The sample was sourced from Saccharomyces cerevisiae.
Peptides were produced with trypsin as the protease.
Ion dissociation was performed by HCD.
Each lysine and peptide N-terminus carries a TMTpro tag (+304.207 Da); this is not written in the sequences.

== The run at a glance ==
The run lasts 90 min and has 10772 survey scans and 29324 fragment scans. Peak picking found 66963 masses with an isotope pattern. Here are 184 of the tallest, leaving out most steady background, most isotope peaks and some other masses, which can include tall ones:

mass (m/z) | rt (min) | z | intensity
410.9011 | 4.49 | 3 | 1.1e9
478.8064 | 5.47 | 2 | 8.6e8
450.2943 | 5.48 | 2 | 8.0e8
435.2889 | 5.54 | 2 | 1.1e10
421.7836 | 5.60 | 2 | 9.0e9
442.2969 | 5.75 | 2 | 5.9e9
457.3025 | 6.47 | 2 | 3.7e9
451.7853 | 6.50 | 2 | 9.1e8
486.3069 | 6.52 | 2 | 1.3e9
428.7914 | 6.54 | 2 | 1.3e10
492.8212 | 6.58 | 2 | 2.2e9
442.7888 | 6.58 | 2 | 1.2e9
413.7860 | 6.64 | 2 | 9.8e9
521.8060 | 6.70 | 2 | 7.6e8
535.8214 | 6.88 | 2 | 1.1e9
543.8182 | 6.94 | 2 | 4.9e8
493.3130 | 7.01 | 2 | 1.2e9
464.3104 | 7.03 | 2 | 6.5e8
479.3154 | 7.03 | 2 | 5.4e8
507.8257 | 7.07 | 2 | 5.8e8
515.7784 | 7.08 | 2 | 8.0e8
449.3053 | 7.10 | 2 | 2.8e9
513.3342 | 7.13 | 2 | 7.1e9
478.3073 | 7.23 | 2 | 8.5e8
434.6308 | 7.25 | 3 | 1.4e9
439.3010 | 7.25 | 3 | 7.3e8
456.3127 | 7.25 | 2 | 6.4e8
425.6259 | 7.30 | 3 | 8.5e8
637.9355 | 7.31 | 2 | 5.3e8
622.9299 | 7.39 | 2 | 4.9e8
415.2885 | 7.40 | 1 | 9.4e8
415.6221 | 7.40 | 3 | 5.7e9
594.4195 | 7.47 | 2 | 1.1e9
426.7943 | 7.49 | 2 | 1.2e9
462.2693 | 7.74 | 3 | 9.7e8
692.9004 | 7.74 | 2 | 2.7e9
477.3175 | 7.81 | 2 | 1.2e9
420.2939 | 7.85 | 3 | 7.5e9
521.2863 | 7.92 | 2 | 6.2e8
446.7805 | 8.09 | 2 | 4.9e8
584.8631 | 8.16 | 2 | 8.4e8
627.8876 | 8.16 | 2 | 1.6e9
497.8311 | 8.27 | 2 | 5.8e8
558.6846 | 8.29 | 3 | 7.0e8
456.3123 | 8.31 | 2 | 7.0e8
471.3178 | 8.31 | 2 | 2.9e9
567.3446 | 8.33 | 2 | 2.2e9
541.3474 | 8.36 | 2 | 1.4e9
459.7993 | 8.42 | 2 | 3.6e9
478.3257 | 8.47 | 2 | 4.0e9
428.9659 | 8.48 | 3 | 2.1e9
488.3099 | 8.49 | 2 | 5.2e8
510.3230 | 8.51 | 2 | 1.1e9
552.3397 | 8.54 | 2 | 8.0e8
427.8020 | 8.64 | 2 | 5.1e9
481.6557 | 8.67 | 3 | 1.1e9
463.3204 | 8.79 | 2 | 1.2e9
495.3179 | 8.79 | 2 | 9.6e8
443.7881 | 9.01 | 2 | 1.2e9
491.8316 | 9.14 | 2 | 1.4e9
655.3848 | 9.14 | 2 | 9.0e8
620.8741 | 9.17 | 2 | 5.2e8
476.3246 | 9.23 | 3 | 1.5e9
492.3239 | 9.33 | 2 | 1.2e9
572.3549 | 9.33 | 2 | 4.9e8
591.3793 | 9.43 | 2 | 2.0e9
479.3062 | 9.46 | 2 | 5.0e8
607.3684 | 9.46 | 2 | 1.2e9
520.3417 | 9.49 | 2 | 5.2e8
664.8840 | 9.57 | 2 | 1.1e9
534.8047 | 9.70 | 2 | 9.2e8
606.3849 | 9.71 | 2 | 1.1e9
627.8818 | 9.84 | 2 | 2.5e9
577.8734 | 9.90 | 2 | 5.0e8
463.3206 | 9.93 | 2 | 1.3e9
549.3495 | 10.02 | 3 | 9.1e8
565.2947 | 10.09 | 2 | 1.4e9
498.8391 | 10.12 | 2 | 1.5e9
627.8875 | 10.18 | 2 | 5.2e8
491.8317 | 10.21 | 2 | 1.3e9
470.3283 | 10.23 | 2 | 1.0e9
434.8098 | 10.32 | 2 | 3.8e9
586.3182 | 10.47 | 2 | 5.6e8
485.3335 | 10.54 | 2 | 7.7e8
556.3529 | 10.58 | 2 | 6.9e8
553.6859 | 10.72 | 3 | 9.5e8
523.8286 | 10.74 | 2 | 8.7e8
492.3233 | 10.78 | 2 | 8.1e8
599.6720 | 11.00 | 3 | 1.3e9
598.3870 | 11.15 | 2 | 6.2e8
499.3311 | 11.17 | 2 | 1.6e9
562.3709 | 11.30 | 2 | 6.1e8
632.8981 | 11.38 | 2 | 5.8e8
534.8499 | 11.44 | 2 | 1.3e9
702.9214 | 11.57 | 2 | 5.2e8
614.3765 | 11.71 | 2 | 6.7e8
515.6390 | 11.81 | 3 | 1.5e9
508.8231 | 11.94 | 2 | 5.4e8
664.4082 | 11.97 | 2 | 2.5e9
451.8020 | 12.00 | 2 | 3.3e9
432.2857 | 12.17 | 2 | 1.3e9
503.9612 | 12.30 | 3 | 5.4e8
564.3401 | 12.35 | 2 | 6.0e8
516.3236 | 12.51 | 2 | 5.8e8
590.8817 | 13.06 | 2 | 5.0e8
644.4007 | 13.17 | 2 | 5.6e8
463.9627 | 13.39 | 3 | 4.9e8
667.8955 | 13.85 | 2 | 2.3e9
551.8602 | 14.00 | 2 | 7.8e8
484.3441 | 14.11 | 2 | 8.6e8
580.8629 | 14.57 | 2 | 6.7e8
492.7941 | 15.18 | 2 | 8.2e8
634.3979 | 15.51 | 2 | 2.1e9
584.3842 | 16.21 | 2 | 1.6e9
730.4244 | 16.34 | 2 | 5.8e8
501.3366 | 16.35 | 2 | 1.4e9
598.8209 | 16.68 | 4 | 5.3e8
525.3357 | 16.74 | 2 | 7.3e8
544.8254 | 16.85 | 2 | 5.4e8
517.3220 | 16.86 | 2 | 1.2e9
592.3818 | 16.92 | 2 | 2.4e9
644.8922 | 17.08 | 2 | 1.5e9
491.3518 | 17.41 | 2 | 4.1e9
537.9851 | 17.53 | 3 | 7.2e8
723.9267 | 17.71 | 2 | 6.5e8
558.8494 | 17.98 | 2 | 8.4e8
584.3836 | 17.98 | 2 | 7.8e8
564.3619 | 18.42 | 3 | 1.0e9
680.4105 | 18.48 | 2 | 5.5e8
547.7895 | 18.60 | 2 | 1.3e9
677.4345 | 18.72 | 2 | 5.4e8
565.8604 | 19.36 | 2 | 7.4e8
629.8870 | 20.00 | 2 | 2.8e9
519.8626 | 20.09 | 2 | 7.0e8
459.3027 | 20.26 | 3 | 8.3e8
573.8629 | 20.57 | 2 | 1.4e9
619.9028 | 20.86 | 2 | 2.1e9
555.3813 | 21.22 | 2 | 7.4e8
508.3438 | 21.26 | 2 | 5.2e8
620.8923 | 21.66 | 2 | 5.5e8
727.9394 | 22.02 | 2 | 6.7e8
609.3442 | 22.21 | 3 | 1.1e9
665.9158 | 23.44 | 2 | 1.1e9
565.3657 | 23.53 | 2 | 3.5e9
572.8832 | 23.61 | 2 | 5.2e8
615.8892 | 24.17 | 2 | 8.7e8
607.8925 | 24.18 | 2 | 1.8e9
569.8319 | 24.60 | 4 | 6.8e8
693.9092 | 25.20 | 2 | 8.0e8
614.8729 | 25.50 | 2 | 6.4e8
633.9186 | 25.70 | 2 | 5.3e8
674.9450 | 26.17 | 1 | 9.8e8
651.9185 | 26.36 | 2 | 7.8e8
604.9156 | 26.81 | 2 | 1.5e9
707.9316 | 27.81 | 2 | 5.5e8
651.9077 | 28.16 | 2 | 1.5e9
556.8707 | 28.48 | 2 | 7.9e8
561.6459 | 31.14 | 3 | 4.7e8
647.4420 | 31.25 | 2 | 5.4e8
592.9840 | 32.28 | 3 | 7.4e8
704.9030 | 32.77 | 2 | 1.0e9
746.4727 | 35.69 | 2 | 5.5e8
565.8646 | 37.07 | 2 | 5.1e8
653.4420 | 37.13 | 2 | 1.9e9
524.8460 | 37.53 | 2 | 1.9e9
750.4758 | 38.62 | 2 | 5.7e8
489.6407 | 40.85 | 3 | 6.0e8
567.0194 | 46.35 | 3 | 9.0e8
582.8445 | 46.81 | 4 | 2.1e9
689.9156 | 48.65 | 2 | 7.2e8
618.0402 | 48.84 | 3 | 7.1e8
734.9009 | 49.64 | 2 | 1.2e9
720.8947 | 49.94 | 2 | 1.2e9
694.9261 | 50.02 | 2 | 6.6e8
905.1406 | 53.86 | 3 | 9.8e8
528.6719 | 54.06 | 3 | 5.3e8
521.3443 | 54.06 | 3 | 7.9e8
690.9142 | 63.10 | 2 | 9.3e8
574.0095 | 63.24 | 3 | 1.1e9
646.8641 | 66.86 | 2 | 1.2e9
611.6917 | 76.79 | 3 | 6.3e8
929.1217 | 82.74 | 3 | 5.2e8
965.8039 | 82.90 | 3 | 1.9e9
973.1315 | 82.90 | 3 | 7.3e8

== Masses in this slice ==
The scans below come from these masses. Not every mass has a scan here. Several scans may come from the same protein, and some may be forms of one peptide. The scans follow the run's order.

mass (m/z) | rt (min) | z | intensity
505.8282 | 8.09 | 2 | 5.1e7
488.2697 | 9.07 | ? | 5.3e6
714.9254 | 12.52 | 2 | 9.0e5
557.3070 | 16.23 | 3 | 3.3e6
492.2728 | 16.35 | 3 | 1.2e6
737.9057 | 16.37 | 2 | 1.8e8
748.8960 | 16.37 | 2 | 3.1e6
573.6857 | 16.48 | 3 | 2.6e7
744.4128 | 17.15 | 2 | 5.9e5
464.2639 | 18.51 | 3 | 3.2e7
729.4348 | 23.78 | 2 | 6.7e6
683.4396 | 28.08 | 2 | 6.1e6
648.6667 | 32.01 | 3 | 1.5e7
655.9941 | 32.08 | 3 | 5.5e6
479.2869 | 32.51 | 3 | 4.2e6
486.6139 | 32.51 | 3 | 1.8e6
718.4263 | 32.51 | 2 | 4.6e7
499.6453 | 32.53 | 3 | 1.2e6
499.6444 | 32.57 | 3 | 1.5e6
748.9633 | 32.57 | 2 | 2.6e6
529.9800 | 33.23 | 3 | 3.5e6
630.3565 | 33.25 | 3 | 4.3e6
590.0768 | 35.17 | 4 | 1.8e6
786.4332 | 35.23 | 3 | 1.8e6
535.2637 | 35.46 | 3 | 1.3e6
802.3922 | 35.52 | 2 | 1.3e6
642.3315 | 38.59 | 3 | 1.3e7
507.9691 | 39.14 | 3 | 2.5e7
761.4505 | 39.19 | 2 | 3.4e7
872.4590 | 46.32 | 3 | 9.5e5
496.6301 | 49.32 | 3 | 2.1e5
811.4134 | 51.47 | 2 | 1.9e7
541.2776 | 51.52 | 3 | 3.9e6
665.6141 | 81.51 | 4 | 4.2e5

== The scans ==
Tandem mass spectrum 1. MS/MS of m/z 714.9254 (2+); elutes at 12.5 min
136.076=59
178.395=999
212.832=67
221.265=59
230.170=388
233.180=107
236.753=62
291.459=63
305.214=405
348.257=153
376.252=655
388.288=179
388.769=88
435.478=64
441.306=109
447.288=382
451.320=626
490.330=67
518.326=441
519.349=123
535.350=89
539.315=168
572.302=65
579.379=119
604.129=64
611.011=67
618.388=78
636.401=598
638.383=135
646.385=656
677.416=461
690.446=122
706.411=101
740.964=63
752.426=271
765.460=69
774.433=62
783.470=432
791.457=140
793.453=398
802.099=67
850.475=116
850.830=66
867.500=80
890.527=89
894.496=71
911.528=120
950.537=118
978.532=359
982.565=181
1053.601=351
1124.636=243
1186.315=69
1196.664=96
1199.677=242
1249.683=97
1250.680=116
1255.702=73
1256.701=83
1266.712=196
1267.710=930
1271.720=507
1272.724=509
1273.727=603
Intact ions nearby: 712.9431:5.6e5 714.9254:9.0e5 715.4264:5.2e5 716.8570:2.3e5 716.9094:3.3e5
Fragment annotation: {"y1": 451.32, "y2": 579.38, "y3": 636.40, "y4": 783.47, "y5": 911.53, "y6": 982.57, "y7": 1053.60, "b1": 376.25, "b2": 447.29, "b3": 518.33, "b4": 646.39, "b5": 793.45, "b6": 850.48, "b7": 978.53, "y3-H2O": 618.39, "y4-H2O": 765.46, "y5-NH3": 894.50, "a1": 348.26, "a3": 490.33, "a7": 950.54, "precursor-NH3^2": 706.41, "tag ion": 305.21}
Possible identities: {"AAAQFGQK": "almost certain"}

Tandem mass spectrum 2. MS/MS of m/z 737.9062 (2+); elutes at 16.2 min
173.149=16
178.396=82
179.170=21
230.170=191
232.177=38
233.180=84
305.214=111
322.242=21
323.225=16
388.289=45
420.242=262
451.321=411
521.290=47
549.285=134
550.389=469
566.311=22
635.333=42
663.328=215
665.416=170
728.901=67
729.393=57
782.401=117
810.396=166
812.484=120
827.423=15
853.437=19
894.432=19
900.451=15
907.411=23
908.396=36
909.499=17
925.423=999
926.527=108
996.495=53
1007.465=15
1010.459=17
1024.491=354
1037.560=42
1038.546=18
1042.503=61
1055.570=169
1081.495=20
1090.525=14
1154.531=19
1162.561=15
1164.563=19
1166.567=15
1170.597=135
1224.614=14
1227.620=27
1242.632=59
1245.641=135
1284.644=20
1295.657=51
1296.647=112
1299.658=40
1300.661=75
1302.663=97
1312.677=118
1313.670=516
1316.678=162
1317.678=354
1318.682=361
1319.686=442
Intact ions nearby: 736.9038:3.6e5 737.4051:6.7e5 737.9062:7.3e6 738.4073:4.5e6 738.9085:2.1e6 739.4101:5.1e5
Fragment annotation: {"y1": 451.32, "y2": 550.39, "y3": 665.42, "y4": 812.48, "y5": 926.53, "y6": 1055.57, "b1": 420.24, "b2": 549.29, "b3": 663.33, "b4": 810.40, "b5": 925.42, "b6": 1024.49, "y5-NH3": 909.50, "y6-H2O": 1037.56, "y6-NH3": 1038.55, "b5-H2O": 907.41, "b5-NH3": 908.40, "b6-NH3": 1007.47, "a2": 521.29, "a3": 635.33, "a4": 782.40, "a6": 996.50, "precursor-H2O^2": 728.90, "precursor-NH3^2": 729.39, "tag ion": 305.21}
Possible identities: {"DENFDVK": "almost certain"}

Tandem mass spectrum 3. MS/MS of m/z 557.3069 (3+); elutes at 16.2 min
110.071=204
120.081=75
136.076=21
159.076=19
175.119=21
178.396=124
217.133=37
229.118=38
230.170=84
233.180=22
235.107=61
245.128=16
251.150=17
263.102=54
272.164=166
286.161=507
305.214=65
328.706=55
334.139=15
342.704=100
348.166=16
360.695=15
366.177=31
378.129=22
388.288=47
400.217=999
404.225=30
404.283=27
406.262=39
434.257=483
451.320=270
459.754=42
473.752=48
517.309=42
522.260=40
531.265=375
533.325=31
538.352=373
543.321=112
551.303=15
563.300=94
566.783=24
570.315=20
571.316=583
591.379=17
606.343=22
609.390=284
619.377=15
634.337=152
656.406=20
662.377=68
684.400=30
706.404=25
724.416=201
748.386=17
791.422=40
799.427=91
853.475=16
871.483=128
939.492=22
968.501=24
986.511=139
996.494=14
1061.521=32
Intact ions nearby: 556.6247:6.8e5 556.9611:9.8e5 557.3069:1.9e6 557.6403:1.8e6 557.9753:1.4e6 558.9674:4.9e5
Fragment annotation: {"y1": 451.32, "y2": 538.35, "y3": 609.39, "y4": 724.42, "y5": 871.48, "y6": 986.51, "b1": 434.26, "b2": 571.32, "b2^2": 286.16, "b3": 684.40, "b3^2": 342.70, "b4": 799.43, "b4^2": 400.22, "b5^2": 473.75, "b6": 1061.52, "b6^2": 531.27, "b7^2": 566.78, "y3-H2O": 591.38, "y4-H2O": 706.40, "y5-H2O": 853.48, "y6-H2O": 968.50, "b6-H2O^2": 522.26, "a1": 406.26, "a2": 543.32, "a3": 656.41, "precursor-H2O^3": 551.30, "internal-AS": 159.08, "internal-LD": 229.12, "internal-DF-CO": 235.11, "internal-HL": 251.15, "internal-DF": 263.10, "internal-FDA": 334.14, "internal-HLD": 366.18, "internal-DFD": 378.13, "imm H": 110.07, "imm F": 120.08, "tag ion": 305.21}
Possible identities: {"EHLDFDASK": "almost certain"}

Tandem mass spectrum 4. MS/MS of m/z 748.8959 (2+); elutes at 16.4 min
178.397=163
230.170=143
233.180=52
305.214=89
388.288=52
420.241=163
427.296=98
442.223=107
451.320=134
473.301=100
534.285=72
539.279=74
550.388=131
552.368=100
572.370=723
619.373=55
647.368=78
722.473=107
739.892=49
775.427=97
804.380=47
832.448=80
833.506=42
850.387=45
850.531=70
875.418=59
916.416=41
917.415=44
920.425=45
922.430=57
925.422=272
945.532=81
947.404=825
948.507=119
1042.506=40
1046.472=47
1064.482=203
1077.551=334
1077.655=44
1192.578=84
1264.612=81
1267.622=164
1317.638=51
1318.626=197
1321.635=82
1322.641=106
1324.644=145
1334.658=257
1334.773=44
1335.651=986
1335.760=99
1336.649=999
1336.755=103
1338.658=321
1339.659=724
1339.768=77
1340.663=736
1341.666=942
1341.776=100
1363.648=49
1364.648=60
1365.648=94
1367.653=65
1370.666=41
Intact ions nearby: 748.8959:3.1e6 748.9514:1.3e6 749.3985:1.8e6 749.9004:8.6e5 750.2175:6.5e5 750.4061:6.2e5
Relative to scan 2, this peptide measures about 21.98 Da heavier. Recurring here: that scan's b1, y1 and y2. Moved by the same mass: scan 2's b5 to 947.40, b6 to 1046.47, y5 to 948.51, y6 to 1077.55.
Fragment annotation: {"y1": 451.32, "y2": 550.39, "y5": 948.51, "y6": 1077.55, "y6^2": 539.28, "b1": 420.24, "b5": 947.40, "b6": 1046.47, "precursor-H2O^2": 739.89, "tag ion": 305.21}
Possible identities: {"DENFDVK + a sodium ion in place of a proton (+21.982 Da) (site open)": "highly likely"}

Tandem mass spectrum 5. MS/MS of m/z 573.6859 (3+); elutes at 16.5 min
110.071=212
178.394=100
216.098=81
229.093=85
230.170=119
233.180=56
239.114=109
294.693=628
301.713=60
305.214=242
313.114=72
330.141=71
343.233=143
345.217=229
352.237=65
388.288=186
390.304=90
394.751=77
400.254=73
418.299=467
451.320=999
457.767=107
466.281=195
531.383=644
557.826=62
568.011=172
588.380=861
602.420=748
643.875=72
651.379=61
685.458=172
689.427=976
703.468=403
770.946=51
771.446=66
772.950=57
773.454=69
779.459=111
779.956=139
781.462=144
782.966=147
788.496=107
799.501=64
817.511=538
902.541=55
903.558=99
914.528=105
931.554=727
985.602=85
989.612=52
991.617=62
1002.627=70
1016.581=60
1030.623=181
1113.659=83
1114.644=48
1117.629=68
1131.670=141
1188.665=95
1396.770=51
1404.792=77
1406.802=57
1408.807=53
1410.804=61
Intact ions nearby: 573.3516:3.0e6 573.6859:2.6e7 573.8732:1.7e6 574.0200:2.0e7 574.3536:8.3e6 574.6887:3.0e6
Fragment annotation: {"y1": 451.32, "y2": 588.38, "y2^2": 294.69, "y3": 689.43, "y3^2": 345.22, "y4": 788.50, "y4^2": 394.75, "y5": 902.54, "y6": 1016.58, "y7": 1117.63, "y8": 1188.67, "y9^2": 651.38, "b1": 418.30, "b2": 531.38, "b3": 602.42, "b4": 703.47, "b5": 817.51, "b6": 931.55, "b7": 1030.62, "b8": 1131.67, "b4-H2O": 685.46, "b5-H2O": 799.50, "b6-NH3": 914.53, "b8-H2O": 1113.66, "b8-NH3": 1114.64, "a1": 390.30, "a6": 903.56, "a7": 1002.63, "precursor-NH3^3": 568.01, "internal-TN": 216.10, "internal-NN": 229.09, "internal-TH": 239.11, "internal-TNN": 330.14, "imm H": 110.07, "tag ion": 305.21}
Possible identities: {"LIATNNVTHK": "almost certain"}

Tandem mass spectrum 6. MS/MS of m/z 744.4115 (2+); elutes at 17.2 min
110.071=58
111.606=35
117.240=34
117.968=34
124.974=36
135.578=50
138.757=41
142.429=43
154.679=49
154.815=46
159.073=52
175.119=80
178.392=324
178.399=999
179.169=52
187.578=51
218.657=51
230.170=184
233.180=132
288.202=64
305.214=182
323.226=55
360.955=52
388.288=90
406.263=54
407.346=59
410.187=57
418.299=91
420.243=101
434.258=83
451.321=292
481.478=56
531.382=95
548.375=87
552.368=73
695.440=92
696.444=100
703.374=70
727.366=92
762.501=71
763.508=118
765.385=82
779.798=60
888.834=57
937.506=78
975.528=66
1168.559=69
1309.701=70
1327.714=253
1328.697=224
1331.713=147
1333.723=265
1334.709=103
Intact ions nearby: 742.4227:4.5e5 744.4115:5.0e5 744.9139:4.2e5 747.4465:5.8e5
Fragment annotation: none
Possible identities: no confident match

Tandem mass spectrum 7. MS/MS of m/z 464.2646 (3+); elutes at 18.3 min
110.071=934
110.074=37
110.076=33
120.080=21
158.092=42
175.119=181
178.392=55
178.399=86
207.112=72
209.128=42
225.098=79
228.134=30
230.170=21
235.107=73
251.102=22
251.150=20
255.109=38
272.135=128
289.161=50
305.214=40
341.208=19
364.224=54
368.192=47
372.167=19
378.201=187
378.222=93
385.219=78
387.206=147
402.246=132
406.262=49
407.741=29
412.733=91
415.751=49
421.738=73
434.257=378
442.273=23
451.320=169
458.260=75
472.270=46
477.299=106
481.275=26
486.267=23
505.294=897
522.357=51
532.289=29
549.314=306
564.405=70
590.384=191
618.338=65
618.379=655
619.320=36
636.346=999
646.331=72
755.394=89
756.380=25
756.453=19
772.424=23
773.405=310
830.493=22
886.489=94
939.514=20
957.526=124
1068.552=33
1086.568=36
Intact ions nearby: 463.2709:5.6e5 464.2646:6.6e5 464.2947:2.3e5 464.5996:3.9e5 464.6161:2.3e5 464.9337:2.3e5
Fragment annotation: {"y1": 175.12, "y2": 289.16, "y3": 402.25, "y4": 549.31, "y5": 636.35, "y6": 773.41, "y6^2": 387.21, "y7": 886.49, "y8": 957.53, "b1": 434.26, "b2": 505.29, "b3": 618.38, "b4^2": 378.22, "b5^2": 421.74, "y1-NH3": 158.09, "y2-NH3": 272.14, "y3-NH3": 385.22, "y4-NH3": 532.29, "y5-H2O": 618.34, "y5-NH3": 619.32, "y6-H2O": 755.39, "y6-NH3": 756.38, "y6-H2O^2": 378.20, "y8-H2O": 939.51, "b5-H2O^2": 412.73, "b6-H2O^2": 486.27, "a1": 406.26, "a2": 477.30, "a3": 590.38, "precursor-H2O^3": 458.26, "internal-SF-CO": 207.11, "internal-HS": 225.10, "internal-LN": 228.13, "internal-SF": 235.11, "internal-LH": 251.15, "internal-HSF": 372.17, "imm H": 110.07, "imm F": 120.08, "tag ion": 305.21}
Possible identities: {"EALHSFLNR": "almost certain"}

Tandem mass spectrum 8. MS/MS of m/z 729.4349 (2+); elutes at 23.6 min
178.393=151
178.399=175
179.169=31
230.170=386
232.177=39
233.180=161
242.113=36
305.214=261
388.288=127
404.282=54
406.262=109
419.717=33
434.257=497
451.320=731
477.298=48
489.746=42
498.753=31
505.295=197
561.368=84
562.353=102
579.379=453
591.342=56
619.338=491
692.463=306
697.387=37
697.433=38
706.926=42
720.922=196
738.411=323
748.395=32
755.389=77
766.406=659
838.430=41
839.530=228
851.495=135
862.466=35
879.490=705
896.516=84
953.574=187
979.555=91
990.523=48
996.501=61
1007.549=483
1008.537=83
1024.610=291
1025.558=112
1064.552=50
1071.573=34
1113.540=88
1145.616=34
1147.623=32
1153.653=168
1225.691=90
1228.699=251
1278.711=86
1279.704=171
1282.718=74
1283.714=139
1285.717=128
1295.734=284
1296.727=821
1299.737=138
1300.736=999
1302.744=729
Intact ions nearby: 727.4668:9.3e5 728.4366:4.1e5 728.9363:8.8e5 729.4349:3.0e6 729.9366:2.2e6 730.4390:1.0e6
Fragment annotation: {"y1": 451.32, "y2": 579.38, "y3": 692.46, "y4": 839.53, "y5": 953.57, "y6": 1024.61, "b1": 434.26, "b2": 505.30, "b3": 619.34, "b4": 766.41, "b5": 879.49, "b6": 1007.55, "y2-H2O": 561.37, "y2-NH3": 562.35, "b4-H2O": 748.40, "b5-NH3": 862.47, "b6-NH3": 990.52, "a1": 406.26, "a3": 591.34, "a4": 738.41, "a5": 851.50, "a6": 979.56, "precursor-NH3^2": 720.92, "tag ion": 305.21}
Possible identities: {"EANFLQK": "almost certain"}

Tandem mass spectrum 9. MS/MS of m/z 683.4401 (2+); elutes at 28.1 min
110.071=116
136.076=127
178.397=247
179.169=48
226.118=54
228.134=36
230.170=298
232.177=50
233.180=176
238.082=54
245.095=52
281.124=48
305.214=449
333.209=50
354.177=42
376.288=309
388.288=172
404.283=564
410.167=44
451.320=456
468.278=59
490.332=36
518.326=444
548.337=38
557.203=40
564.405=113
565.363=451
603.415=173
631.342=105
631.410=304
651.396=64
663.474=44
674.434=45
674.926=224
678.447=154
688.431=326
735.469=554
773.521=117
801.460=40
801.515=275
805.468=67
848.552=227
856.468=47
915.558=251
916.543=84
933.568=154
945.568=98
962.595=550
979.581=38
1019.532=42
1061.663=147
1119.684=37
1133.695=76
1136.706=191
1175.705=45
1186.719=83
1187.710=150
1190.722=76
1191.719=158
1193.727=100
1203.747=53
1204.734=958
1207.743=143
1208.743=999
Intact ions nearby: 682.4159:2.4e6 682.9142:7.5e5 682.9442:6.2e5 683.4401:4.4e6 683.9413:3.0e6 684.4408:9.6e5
Fragment annotation: {"y1": 451.32, "y2": 565.36, "y3": 678.45, "y4": 735.47, "y5": 848.55, "y6": 962.60, "b1": 404.28, "b2": 518.33, "b3": 631.41, "b4": 688.43, "b5": 801.52, "b6": 915.56, "y2-NH3": 548.34, "y6-NH3": 945.57, "a1": 376.29, "a2": 490.33, "a3": 603.42, "a5": 773.52, "precursor-H2O^2": 674.43, "precursor-NH3^2": 674.93, "internal-NL": 228.13, "tag ion": 305.21}
Possible identities: {"VNLGLNK": "almost certain"}

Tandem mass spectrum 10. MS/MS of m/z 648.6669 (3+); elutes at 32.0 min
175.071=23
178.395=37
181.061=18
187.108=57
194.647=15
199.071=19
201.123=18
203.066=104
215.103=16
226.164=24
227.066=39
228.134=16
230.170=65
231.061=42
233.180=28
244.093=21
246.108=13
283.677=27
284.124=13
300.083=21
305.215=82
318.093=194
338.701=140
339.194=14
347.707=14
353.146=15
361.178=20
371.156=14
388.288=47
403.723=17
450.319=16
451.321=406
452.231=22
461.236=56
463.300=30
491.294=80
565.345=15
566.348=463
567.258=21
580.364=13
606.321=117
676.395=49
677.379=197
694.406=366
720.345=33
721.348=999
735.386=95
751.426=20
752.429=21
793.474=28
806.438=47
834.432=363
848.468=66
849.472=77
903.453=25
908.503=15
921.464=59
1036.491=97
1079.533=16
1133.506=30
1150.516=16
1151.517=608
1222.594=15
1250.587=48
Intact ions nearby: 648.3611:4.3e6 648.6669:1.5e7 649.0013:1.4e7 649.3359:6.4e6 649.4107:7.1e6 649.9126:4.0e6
Fragment annotation: {"y1": 451.32, "y1^2": 226.16, "y2": 566.35, "y2^2": 283.68, "y3": 694.41, "y3^2": 347.71, "y4": 793.47, "y5": 908.50, "b1": 491.29, "b2": 606.32, "b3": 721.35, "b4": 834.43, "b5": 921.46, "b6": 1036.49, "b7": 1151.52, "b8": 1250.59, "y3-H2O": 676.40, "y3-NH3": 677.38, "y3-H2O^2": 338.70, "y3-NH3^2": 339.19, "b5-H2O": 903.45, "b7-H2O": 1133.51, "a1": 463.30, "a4": 806.44, "a8": 1222.59, "internal-SD-CO": 175.07, "internal-DV-CO": 187.11, "internal-IS": 201.12, "internal-SD": 203.07, "internal-DV": 215.10, "internal-VQ": 228.13, "internal-DD": 231.06, "internal-QD": 244.09, "internal-SDD-H2O": 300.08, "internal-SDD": 318.09, "tag ion": 305.22}
Possible identities: {"WDDISDDVQDK": "almost certain"}

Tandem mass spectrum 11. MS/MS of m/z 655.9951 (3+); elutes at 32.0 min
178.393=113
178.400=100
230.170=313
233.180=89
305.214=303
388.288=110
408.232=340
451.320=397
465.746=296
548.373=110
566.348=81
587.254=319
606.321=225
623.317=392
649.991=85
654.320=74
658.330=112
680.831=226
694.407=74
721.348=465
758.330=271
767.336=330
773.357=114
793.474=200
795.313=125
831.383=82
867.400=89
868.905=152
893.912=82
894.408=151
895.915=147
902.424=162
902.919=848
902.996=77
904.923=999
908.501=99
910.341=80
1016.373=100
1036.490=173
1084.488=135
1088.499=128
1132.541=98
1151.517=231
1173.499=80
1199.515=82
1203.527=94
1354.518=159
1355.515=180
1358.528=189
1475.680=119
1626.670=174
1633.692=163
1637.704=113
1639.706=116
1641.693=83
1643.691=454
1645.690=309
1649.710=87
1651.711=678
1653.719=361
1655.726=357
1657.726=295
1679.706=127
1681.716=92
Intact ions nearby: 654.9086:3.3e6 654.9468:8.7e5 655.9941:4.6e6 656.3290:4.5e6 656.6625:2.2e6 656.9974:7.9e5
Compared with scan 10, the neutral mass is about 21.98 Da heavier. Shared peaks include that scan's b2, b3, b6, y1, y2, y3 and y4. Shifted by that mass: scan 10's b7 to 1173.50.
Fragment annotation: {"y1": 451.32, "y2": 566.35, "y3": 694.41, "y4": 793.47, "y5^2": 465.75, "y7": 1132.54, "y8^2": 623.32, "y9^2": 680.83, "y10": 1475.68, "b2": 606.32, "b3": 721.35, "b6": 1036.49, "b7": 1173.50, "precursor-H2O^3": 649.99, "tag ion": 305.21}
Possible identities: {"WDDISDDVQDK + a sodium ion in place of a proton (+21.982 Da) (site open)": "highly likely"}

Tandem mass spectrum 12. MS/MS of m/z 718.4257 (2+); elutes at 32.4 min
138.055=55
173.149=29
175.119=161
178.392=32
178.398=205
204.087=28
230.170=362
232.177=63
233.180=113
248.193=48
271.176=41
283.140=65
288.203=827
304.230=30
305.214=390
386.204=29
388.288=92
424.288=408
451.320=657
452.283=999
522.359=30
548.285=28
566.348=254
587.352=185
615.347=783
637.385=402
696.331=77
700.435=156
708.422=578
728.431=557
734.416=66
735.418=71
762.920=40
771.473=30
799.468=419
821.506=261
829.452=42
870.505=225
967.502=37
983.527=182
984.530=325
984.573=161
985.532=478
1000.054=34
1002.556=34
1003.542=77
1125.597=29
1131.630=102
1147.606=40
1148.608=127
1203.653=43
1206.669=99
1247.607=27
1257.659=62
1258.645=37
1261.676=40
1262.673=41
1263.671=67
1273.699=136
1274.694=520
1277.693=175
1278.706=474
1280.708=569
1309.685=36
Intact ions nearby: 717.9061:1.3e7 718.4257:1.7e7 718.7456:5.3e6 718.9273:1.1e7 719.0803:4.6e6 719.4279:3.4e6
Fragment annotation: {"y1": 451.32, "y2": 566.35, "y3": 637.39, "y4": 708.42, "y5": 821.51, "y6": 984.57, "b1": 452.28, "b2": 615.35, "b3": 728.43, "b4": 799.47, "b5": 870.51, "b6": 985.53, "a1": 424.29, "a2": 587.35, "a3": 700.44, "a4": 771.47, "tag ion": 305.21}
Possible identities: {"FYIAADK": "almost certain"}

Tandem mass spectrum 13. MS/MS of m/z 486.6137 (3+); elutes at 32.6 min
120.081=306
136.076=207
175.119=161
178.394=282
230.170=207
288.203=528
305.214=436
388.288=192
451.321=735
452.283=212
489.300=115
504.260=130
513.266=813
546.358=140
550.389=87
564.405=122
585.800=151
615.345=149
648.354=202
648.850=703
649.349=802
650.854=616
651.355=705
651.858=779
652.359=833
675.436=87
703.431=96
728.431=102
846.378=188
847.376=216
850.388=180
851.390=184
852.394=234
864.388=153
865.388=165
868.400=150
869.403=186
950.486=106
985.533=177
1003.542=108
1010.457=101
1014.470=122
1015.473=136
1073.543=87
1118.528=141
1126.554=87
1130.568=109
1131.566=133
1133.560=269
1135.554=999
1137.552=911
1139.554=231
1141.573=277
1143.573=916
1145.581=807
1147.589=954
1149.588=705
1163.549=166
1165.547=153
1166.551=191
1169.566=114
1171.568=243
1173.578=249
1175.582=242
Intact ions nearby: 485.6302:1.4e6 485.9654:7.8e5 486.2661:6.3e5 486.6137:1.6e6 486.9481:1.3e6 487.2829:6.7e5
Fragment annotation: none
Possible identities: none found

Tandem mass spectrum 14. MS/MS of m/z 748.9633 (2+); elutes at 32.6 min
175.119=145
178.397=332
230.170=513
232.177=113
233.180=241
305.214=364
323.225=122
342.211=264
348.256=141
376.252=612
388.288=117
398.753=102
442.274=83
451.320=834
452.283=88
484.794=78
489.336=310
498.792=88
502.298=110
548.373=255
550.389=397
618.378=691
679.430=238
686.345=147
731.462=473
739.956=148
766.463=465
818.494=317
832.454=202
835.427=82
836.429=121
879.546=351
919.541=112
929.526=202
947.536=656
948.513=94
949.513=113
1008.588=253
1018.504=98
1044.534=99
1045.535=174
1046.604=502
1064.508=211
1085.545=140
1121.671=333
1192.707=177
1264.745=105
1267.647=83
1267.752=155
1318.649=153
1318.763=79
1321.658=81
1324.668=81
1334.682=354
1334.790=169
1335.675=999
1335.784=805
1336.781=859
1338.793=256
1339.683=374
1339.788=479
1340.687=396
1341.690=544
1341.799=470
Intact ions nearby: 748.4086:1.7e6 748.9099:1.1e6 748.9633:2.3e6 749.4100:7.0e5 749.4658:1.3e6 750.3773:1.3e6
Fragment annotation: {"y1": 451.32, "y2": 550.39, "y3": 679.43, "y4": 766.46, "y5": 879.55, "y6": 1008.59, "y7": 1121.67, "b1": 376.25, "b2": 489.34, "b3": 618.38, "b4": 731.46, "b5": 818.49, "b6": 947.54, "b7": 1046.60, "b6-H2O": 929.53, "a1": 348.26, "a6": 919.54, "precursor-H2O^2": 739.96, "tag ion": 305.21}
Possible identities: {"ALELSEVK": "almost certain"}

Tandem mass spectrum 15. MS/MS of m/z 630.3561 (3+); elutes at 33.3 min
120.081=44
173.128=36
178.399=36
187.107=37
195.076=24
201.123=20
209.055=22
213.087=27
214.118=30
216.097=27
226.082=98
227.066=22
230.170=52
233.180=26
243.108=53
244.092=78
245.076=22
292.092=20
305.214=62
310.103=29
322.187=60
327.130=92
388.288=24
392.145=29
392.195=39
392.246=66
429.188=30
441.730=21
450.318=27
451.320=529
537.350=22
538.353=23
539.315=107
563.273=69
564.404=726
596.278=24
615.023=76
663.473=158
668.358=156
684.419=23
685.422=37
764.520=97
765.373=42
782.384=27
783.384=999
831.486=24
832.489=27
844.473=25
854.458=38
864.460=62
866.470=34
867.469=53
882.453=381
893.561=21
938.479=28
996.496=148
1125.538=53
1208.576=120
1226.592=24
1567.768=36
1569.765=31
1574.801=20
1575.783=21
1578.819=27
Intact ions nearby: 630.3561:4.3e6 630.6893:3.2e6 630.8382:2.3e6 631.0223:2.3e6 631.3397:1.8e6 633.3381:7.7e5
Fragment annotation: {"y1": 451.32, "y2": 564.40, "y3": 663.47, "y4": 764.52, "y5": 893.56, "b1": 392.25, "b2": 539.32, "b3": 668.36, "b4": 783.38, "b5": 882.45, "b6": 996.50, "b7": 1125.54, "b8": 1226.59, "b4-H2O": 765.37, "b8-H2O": 1208.58, "a5": 854.46, "internal-TV-CO": 173.13, "internal-TV": 201.12, "internal-VN": 214.12, "internal-NE-CO": 216.10, "internal-NE-H2O": 226.08, "internal-ED-H2O": 227.07, "internal-NE": 244.09, "internal-ED": 245.08, "internal-FED": 392.15, "imm F": 120.08, "tag ion": 305.21}
Possible identities: {"SFEDVNETVIK": "almost certain"}

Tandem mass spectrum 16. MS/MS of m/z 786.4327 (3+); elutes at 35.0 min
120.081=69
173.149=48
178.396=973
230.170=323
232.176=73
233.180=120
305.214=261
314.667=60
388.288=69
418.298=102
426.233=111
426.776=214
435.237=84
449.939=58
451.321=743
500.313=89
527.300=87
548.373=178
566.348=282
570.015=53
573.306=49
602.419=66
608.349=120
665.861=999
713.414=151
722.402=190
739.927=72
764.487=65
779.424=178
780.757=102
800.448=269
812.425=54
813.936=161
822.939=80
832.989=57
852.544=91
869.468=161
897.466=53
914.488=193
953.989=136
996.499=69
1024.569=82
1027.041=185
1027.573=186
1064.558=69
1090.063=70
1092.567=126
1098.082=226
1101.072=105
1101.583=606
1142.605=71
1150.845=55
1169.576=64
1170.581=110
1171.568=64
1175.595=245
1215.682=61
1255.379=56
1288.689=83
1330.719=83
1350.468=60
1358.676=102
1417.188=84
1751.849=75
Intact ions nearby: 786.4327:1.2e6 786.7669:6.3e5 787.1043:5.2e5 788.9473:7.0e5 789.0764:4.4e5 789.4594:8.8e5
Fragment annotation: {"y1": 451.32, "y2": 566.35, "y3": 713.41, "y4": 800.45, "y5": 914.49, "y6": 1027.57, "y7": 1142.61, "y9": 1358.68, "b2": 852.54, "b2^2": 426.78, "b3^2": 500.31, "b5": 1215.68, "b5^2": 608.35, "b6": 1330.72, "b6^2": 665.86, "b7^2": 722.40, "b8^2": 779.42, "b9^2": 822.94, "b11^2": 953.99, "y5-NH3": 897.47, "b9-H2O^2": 813.94, "precursor-NH3^3": 780.76, "imm F": 120.08, "tag ion": 305.21}
Possible identities: {"KDFSEDLNSFDK": "almost certain"}

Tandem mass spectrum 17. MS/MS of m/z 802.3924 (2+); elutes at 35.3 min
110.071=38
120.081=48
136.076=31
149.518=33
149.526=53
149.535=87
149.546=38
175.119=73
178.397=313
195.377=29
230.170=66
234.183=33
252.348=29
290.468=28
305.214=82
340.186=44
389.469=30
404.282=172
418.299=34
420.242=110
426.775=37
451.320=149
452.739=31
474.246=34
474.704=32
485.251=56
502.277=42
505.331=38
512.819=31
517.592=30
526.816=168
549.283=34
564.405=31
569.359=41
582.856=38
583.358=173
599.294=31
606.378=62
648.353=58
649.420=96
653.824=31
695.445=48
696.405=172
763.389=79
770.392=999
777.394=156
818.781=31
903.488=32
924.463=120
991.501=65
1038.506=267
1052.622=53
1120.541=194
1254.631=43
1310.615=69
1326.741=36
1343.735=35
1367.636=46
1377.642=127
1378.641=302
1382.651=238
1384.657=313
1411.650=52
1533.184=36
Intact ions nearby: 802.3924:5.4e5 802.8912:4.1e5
Fragment annotation: {"y1": 175.12, "b1": 420.24, "b2": 549.28, "b3": 648.35, "b4": 777.39, "b5": 924.46, "b6": 1038.51, "y4-CH4SO": 502.28, "y6-CH4SO": 763.39, "y8-CH4SO": 991.50, "y9-CH4SO": 1120.54, "b9-H2O": 1411.65, "precursor-CH4SO^2": 770.39, "imm F": 120.08, "tag ion": 305.21}
Possible identities: {"DEVEFNPFM[Oxidation]R": "highly likely"}

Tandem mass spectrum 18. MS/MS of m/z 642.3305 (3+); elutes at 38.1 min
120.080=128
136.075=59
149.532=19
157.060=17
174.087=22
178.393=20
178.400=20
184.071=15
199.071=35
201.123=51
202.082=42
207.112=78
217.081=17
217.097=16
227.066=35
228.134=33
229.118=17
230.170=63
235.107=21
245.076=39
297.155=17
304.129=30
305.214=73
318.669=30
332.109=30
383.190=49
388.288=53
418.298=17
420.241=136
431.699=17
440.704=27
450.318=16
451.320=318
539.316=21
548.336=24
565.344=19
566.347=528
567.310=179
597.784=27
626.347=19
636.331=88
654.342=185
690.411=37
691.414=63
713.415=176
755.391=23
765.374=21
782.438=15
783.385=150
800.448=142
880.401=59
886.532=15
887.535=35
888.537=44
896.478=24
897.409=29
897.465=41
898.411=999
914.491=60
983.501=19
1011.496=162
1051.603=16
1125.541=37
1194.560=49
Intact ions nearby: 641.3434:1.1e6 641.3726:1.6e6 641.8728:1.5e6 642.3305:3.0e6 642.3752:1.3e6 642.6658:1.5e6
Against scan 16, the neutral mass is about 432.31 Da lighter. Shared peaks include scan 16's y1, y2, y3, y4 and y5. Moved by the same mass: scan 16's b2 to 420.24 (b1 here), b5 to 783.39 (b4 here), b6 to 898.41 (b5 here).
Fragment annotation: {"y1": 451.32, "y2": 566.35, "y3": 713.42, "y4": 800.45, "y5": 914.49, "y8^2": 636.33, "b1": 420.24, "b2": 567.31, "b3": 654.34, "b4": 783.39, "b5": 898.41, "b6": 1011.50, "b7": 1125.54, "y2-H2O": 548.34, "y4-H2O": 782.44, "y5-H2O": 896.48, "y5-NH3": 897.47, "b4-H2O": 765.37, "b5-H2O": 880.40, "b8-H2O": 1194.56, "a2": 539.32, "a3": 626.35, "a4": 755.39, "a6": 983.50, "internal-NS-CO": 174.09, "internal-NS-H2O": 184.07, "internal-SE-H2O": 199.07, "internal-DL-CO": 201.12, "internal-NS": 202.08, "internal-FS-CO": 207.11, "internal-SE": 217.08, "internal-FS-H2O": 217.10, "internal-ED-H2O": 227.07, "internal-LN": 228.13, "internal-DL": 229.12, "internal-FS": 235.11, "internal-ED": 245.08, "internal-SED": 332.11, "imm F": 120.08, "tag ion": 305.21}
Possible identities: {"DFSEDLNSFDK": "almost certain"}

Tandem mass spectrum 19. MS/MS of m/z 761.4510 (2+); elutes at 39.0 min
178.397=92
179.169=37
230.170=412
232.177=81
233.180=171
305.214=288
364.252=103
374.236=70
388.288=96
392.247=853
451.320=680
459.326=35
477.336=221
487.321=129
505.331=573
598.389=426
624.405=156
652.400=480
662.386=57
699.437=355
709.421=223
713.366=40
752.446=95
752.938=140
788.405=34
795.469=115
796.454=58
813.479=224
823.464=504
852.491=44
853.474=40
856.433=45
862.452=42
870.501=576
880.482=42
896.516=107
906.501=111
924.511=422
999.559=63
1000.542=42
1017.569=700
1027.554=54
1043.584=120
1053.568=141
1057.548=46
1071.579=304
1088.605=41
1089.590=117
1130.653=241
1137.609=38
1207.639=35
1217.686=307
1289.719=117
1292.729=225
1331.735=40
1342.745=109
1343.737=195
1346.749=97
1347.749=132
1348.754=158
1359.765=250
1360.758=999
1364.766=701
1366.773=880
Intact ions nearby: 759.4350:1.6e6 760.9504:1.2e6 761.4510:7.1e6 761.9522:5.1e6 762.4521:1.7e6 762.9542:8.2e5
Fragment annotation: {"y1": 451.32, "y2": 598.39, "y3": 699.44, "y4": 813.48, "y5": 870.50, "y6": 1017.57, "y7": 1130.65, "b1": 392.25, "b2": 505.33, "b3": 652.40, "b4": 709.42, "b5": 823.46, "b6": 924.51, "b7": 1071.58, "y4-H2O": 795.47, "y4-NH3": 796.45, "y5-H2O": 852.49, "y5-NH3": 853.47, "y6-H2O": 999.56, "y6-NH3": 1000.54, "b2-H2O": 487.32, "b6-H2O": 906.50, "b7-H2O": 1053.57, "a1": 364.25, "a2": 477.34, "a3": 624.41, "a6": 896.52, "a7": 1043.58, "precursor-H2O^2": 752.45, "precursor-NH3^2": 752.94, "tag ion": 305.21}
Possible identities: {"SIFGNTFK": "almost certain"}

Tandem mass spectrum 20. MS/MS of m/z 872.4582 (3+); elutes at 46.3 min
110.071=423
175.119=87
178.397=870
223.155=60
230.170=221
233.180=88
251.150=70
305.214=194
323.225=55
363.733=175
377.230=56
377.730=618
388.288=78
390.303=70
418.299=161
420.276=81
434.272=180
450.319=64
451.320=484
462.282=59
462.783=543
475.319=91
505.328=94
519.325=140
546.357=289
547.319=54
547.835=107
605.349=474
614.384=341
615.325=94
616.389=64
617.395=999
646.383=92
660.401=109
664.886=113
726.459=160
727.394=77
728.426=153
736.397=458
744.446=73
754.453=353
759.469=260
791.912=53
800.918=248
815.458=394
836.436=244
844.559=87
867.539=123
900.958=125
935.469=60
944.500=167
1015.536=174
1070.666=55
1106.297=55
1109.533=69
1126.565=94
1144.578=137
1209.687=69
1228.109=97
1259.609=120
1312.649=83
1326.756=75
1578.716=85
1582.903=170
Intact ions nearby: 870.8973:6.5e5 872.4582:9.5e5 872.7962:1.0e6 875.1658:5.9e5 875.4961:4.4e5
Fragment annotation: {"y1": 451.32, "y2": 614.38, "y3": 728.43, "y4": 815.46, "y5": 944.50, "y6": 1015.54, "y7": 1144.58, "y8": 1259.61, "y11": 1578.72, "b1": 418.30, "b2": 475.32, "b3": 546.36, "b4": 617.40, "b5": 754.45, "b5^2": 377.73, "b6": 867.54, "b6^2": 434.27, "b7^2": 462.78, "b8^2": 519.33, "b9^2": 547.84, "b10": 1209.69, "b10^2": 605.35, "b12^2": 736.40, "b13^2": 800.92, "b14^2": 836.44, "b15^2": 900.96, "y7-H2O": 1126.57, "b12-H2O^2": 727.39, "b13-H2O^2": 791.91, "b16-H2O^2": 935.47, "a1": 390.30, "a5": 726.46, "internal-HL-CO": 223.16, "internal-HL": 251.15, "imm H": 110.07, "tag ion": 305.21}
Possible identities: {"LGAAHLGLGDFDEAESNYK": "more likely than not"}

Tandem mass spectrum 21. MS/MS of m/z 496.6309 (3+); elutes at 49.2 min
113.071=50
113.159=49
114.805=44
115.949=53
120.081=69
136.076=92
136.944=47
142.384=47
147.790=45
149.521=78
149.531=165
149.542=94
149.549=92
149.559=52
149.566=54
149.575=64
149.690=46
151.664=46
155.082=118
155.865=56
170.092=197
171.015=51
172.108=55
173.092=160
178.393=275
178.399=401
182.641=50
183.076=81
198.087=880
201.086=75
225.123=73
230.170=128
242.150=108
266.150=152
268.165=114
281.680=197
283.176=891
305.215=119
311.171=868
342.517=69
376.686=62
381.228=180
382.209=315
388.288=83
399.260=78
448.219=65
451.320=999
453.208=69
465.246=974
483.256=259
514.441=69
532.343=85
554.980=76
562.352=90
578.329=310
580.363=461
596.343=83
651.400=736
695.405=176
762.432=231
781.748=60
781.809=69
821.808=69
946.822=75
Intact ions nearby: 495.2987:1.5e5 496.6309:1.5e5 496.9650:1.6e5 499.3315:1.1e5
Fragment annotation: none
Possible identities: no reliable match

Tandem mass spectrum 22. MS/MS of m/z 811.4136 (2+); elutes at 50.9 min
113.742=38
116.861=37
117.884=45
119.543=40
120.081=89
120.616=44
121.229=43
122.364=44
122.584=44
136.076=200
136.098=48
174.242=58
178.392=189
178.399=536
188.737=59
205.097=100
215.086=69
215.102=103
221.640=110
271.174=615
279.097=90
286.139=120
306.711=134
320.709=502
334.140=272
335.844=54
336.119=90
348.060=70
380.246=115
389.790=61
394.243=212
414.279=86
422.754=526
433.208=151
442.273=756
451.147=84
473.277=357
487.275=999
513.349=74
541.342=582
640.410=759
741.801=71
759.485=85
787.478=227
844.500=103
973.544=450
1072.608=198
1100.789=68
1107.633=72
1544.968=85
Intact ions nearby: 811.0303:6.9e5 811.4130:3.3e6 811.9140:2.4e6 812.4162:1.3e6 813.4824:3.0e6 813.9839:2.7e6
Fragment annotation: {"b1": 442.27, "b2": 541.34, "b3": 640.41, "b4": 787.48, "b5": 844.50, "b6": 973.54, "b6^2": 487.28, "b7": 1072.61, "a1": 414.28, "a2": 513.35, "a4": 759.49, "internal-FG": 205.10, "internal-GEV": 286.14, "internal-FGE": 334.14, "internal-VFGE": 433.21, "imm F": 120.08}
Possible identities: {"HVVFGEVLDGMD": "almost certain"}

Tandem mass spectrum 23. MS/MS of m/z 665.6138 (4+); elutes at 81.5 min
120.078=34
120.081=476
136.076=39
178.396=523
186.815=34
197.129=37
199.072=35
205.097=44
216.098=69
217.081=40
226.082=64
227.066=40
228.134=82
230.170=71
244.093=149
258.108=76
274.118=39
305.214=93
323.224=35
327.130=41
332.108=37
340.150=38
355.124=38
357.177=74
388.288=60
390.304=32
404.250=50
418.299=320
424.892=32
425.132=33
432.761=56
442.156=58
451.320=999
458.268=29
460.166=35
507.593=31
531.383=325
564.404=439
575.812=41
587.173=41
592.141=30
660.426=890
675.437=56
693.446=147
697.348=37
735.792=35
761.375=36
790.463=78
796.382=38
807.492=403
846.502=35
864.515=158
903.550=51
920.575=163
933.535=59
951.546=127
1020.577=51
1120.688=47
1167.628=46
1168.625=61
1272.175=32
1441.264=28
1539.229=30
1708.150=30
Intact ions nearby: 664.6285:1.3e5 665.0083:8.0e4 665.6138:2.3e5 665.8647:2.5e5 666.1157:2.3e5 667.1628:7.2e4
Fragment annotation: {"y1": 451.32, "y2": 564.40, "y3": 693.45, "y4^2": 404.25, "y5": 920.58, "y7": 1120.69, "b1": 418.30, "b2": 531.38, "b3": 660.43, "b4": 807.49, "b5": 864.52, "b6": 951.55, "b8": 1167.63, "y3-H2O": 675.44, "y4-NH3": 790.46, "y5-NH3": 903.55, "b5-H2O": 846.50, "b6-H2O": 933.54, "b7-H2O": 1020.58, "a1": 390.30, "internal-SE-H2O": 199.07, "internal-FG": 205.10, "internal-DQ-CO": 216.10, "internal-SE": 217.08, "internal-LN": 228.13, "internal-DQ": 244.09, "internal-QE": 258.11, "internal-SED": 332.11, "internal-LNE": 357.18, "internal-SEDQ": 460.17, "imm F": 120.08, "tag ion": 305.21, "b8 M+1": 1168.63}
Possible identities: {"LLEFGSSEDQESILNELK": "almost certain"}

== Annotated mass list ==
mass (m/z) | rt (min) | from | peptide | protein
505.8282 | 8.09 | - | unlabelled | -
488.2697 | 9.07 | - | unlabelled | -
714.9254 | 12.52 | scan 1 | AAAQFGQK | GCS1
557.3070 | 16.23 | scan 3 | EHLDFDASK | GCS1
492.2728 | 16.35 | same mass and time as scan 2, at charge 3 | DENFDVK | CPR5
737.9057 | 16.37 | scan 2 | DENFDVK | CPR5
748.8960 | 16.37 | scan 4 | DENFDVK plus a sodium ion in place of a proton (+21.982 Da), site not determined | CPR5
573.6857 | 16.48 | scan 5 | LIATNNVTHK | YMR074C
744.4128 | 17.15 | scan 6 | unlabelled | -
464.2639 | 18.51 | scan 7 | EALHSFLNR | PLB1
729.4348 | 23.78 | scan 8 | EANFLQK | PLB1
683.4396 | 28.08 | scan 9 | VNLGLNK | PLB1 (or a close relative)
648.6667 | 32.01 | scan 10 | WDDISDDVQDK | PLB1
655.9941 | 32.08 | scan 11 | WDDISDDVQDK and a sodium ion in place of a proton (+21.982 Da), position not fixed by the fragments | PLB1
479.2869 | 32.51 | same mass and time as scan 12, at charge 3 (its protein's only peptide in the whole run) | FYIAADK | GAR1 (rests on one peptide)
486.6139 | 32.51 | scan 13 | unlabelled | -
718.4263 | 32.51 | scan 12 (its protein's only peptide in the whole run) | FYIAADK | GAR1 (rests on one peptide)
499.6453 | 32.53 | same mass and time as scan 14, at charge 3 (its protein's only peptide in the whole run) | ALELSEVK | YKT6 (rests on one peptide)
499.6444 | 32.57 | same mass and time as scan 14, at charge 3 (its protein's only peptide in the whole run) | ALELSEVK | YKT6 (rests on one peptide)
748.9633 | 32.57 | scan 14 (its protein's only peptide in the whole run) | ALELSEVK | YKT6 (rests on one peptide)
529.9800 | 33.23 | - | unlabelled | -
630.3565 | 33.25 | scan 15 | SFEDVNETVIK | GCS1
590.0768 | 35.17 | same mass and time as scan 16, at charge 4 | KDFSEDLNSFDK | YMR074C
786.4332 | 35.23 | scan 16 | KDFSEDLNSFDK | YMR074C
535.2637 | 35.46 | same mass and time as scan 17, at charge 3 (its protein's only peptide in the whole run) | DEVEFNPFM[Oxidation]R | GLO2 (rests on one peptide)
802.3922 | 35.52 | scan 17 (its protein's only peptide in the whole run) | DEVEFNPFM[Oxidation]R | GLO2 (rests on one peptide)
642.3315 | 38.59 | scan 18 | DFSEDLNSFDK | YMR074C
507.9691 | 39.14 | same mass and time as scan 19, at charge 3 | SIFGNTFK | CPR5
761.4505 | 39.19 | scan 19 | SIFGNTFK | CPR5
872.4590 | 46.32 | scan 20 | LGAAHLGLGDFDEAESNYK (uncertain) | -
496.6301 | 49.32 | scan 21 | unlabelled | -
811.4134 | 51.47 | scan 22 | HVVFGEVLDGMD | CPR5
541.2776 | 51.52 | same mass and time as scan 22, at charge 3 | HVVFGEVLDGMD | CPR5
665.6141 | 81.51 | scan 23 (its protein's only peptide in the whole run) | LLEFGSSEDQESILNELK | PUF3 (rests on one peptide)

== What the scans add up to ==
- Scans 1, 3 and 15: 3 peptides of ADP-ribosylation factor GTPase-activating protein GCS1 (GCS1, P35197). These scans cover residues 131-139, 260-270 and 288-295 of its 352 residues.
- Scans 2, 4, 19 and 22: 3 peptides of Peptidyl-prolyl cis-trans isomerase D (CPR5, P35176). These scans cover residues 108-122 and 157-168 of its 225 residues.
- Scans 5, 16 and 18: 3 peptides of Uncharacterized protein YMR074C (YMR074C, Q04773). These scans cover residues 79-88 and 118-129 of its 145 residues.
- Scans 7, 8, 9, 10 and 11: 4 peptides of Lysophospholipase 1 (PLB1, P39105). These scans cover residues 66-74, 199-209, 381-387 and 472-478 of its 664 residues. 1 of the peptides could also come from a close relative.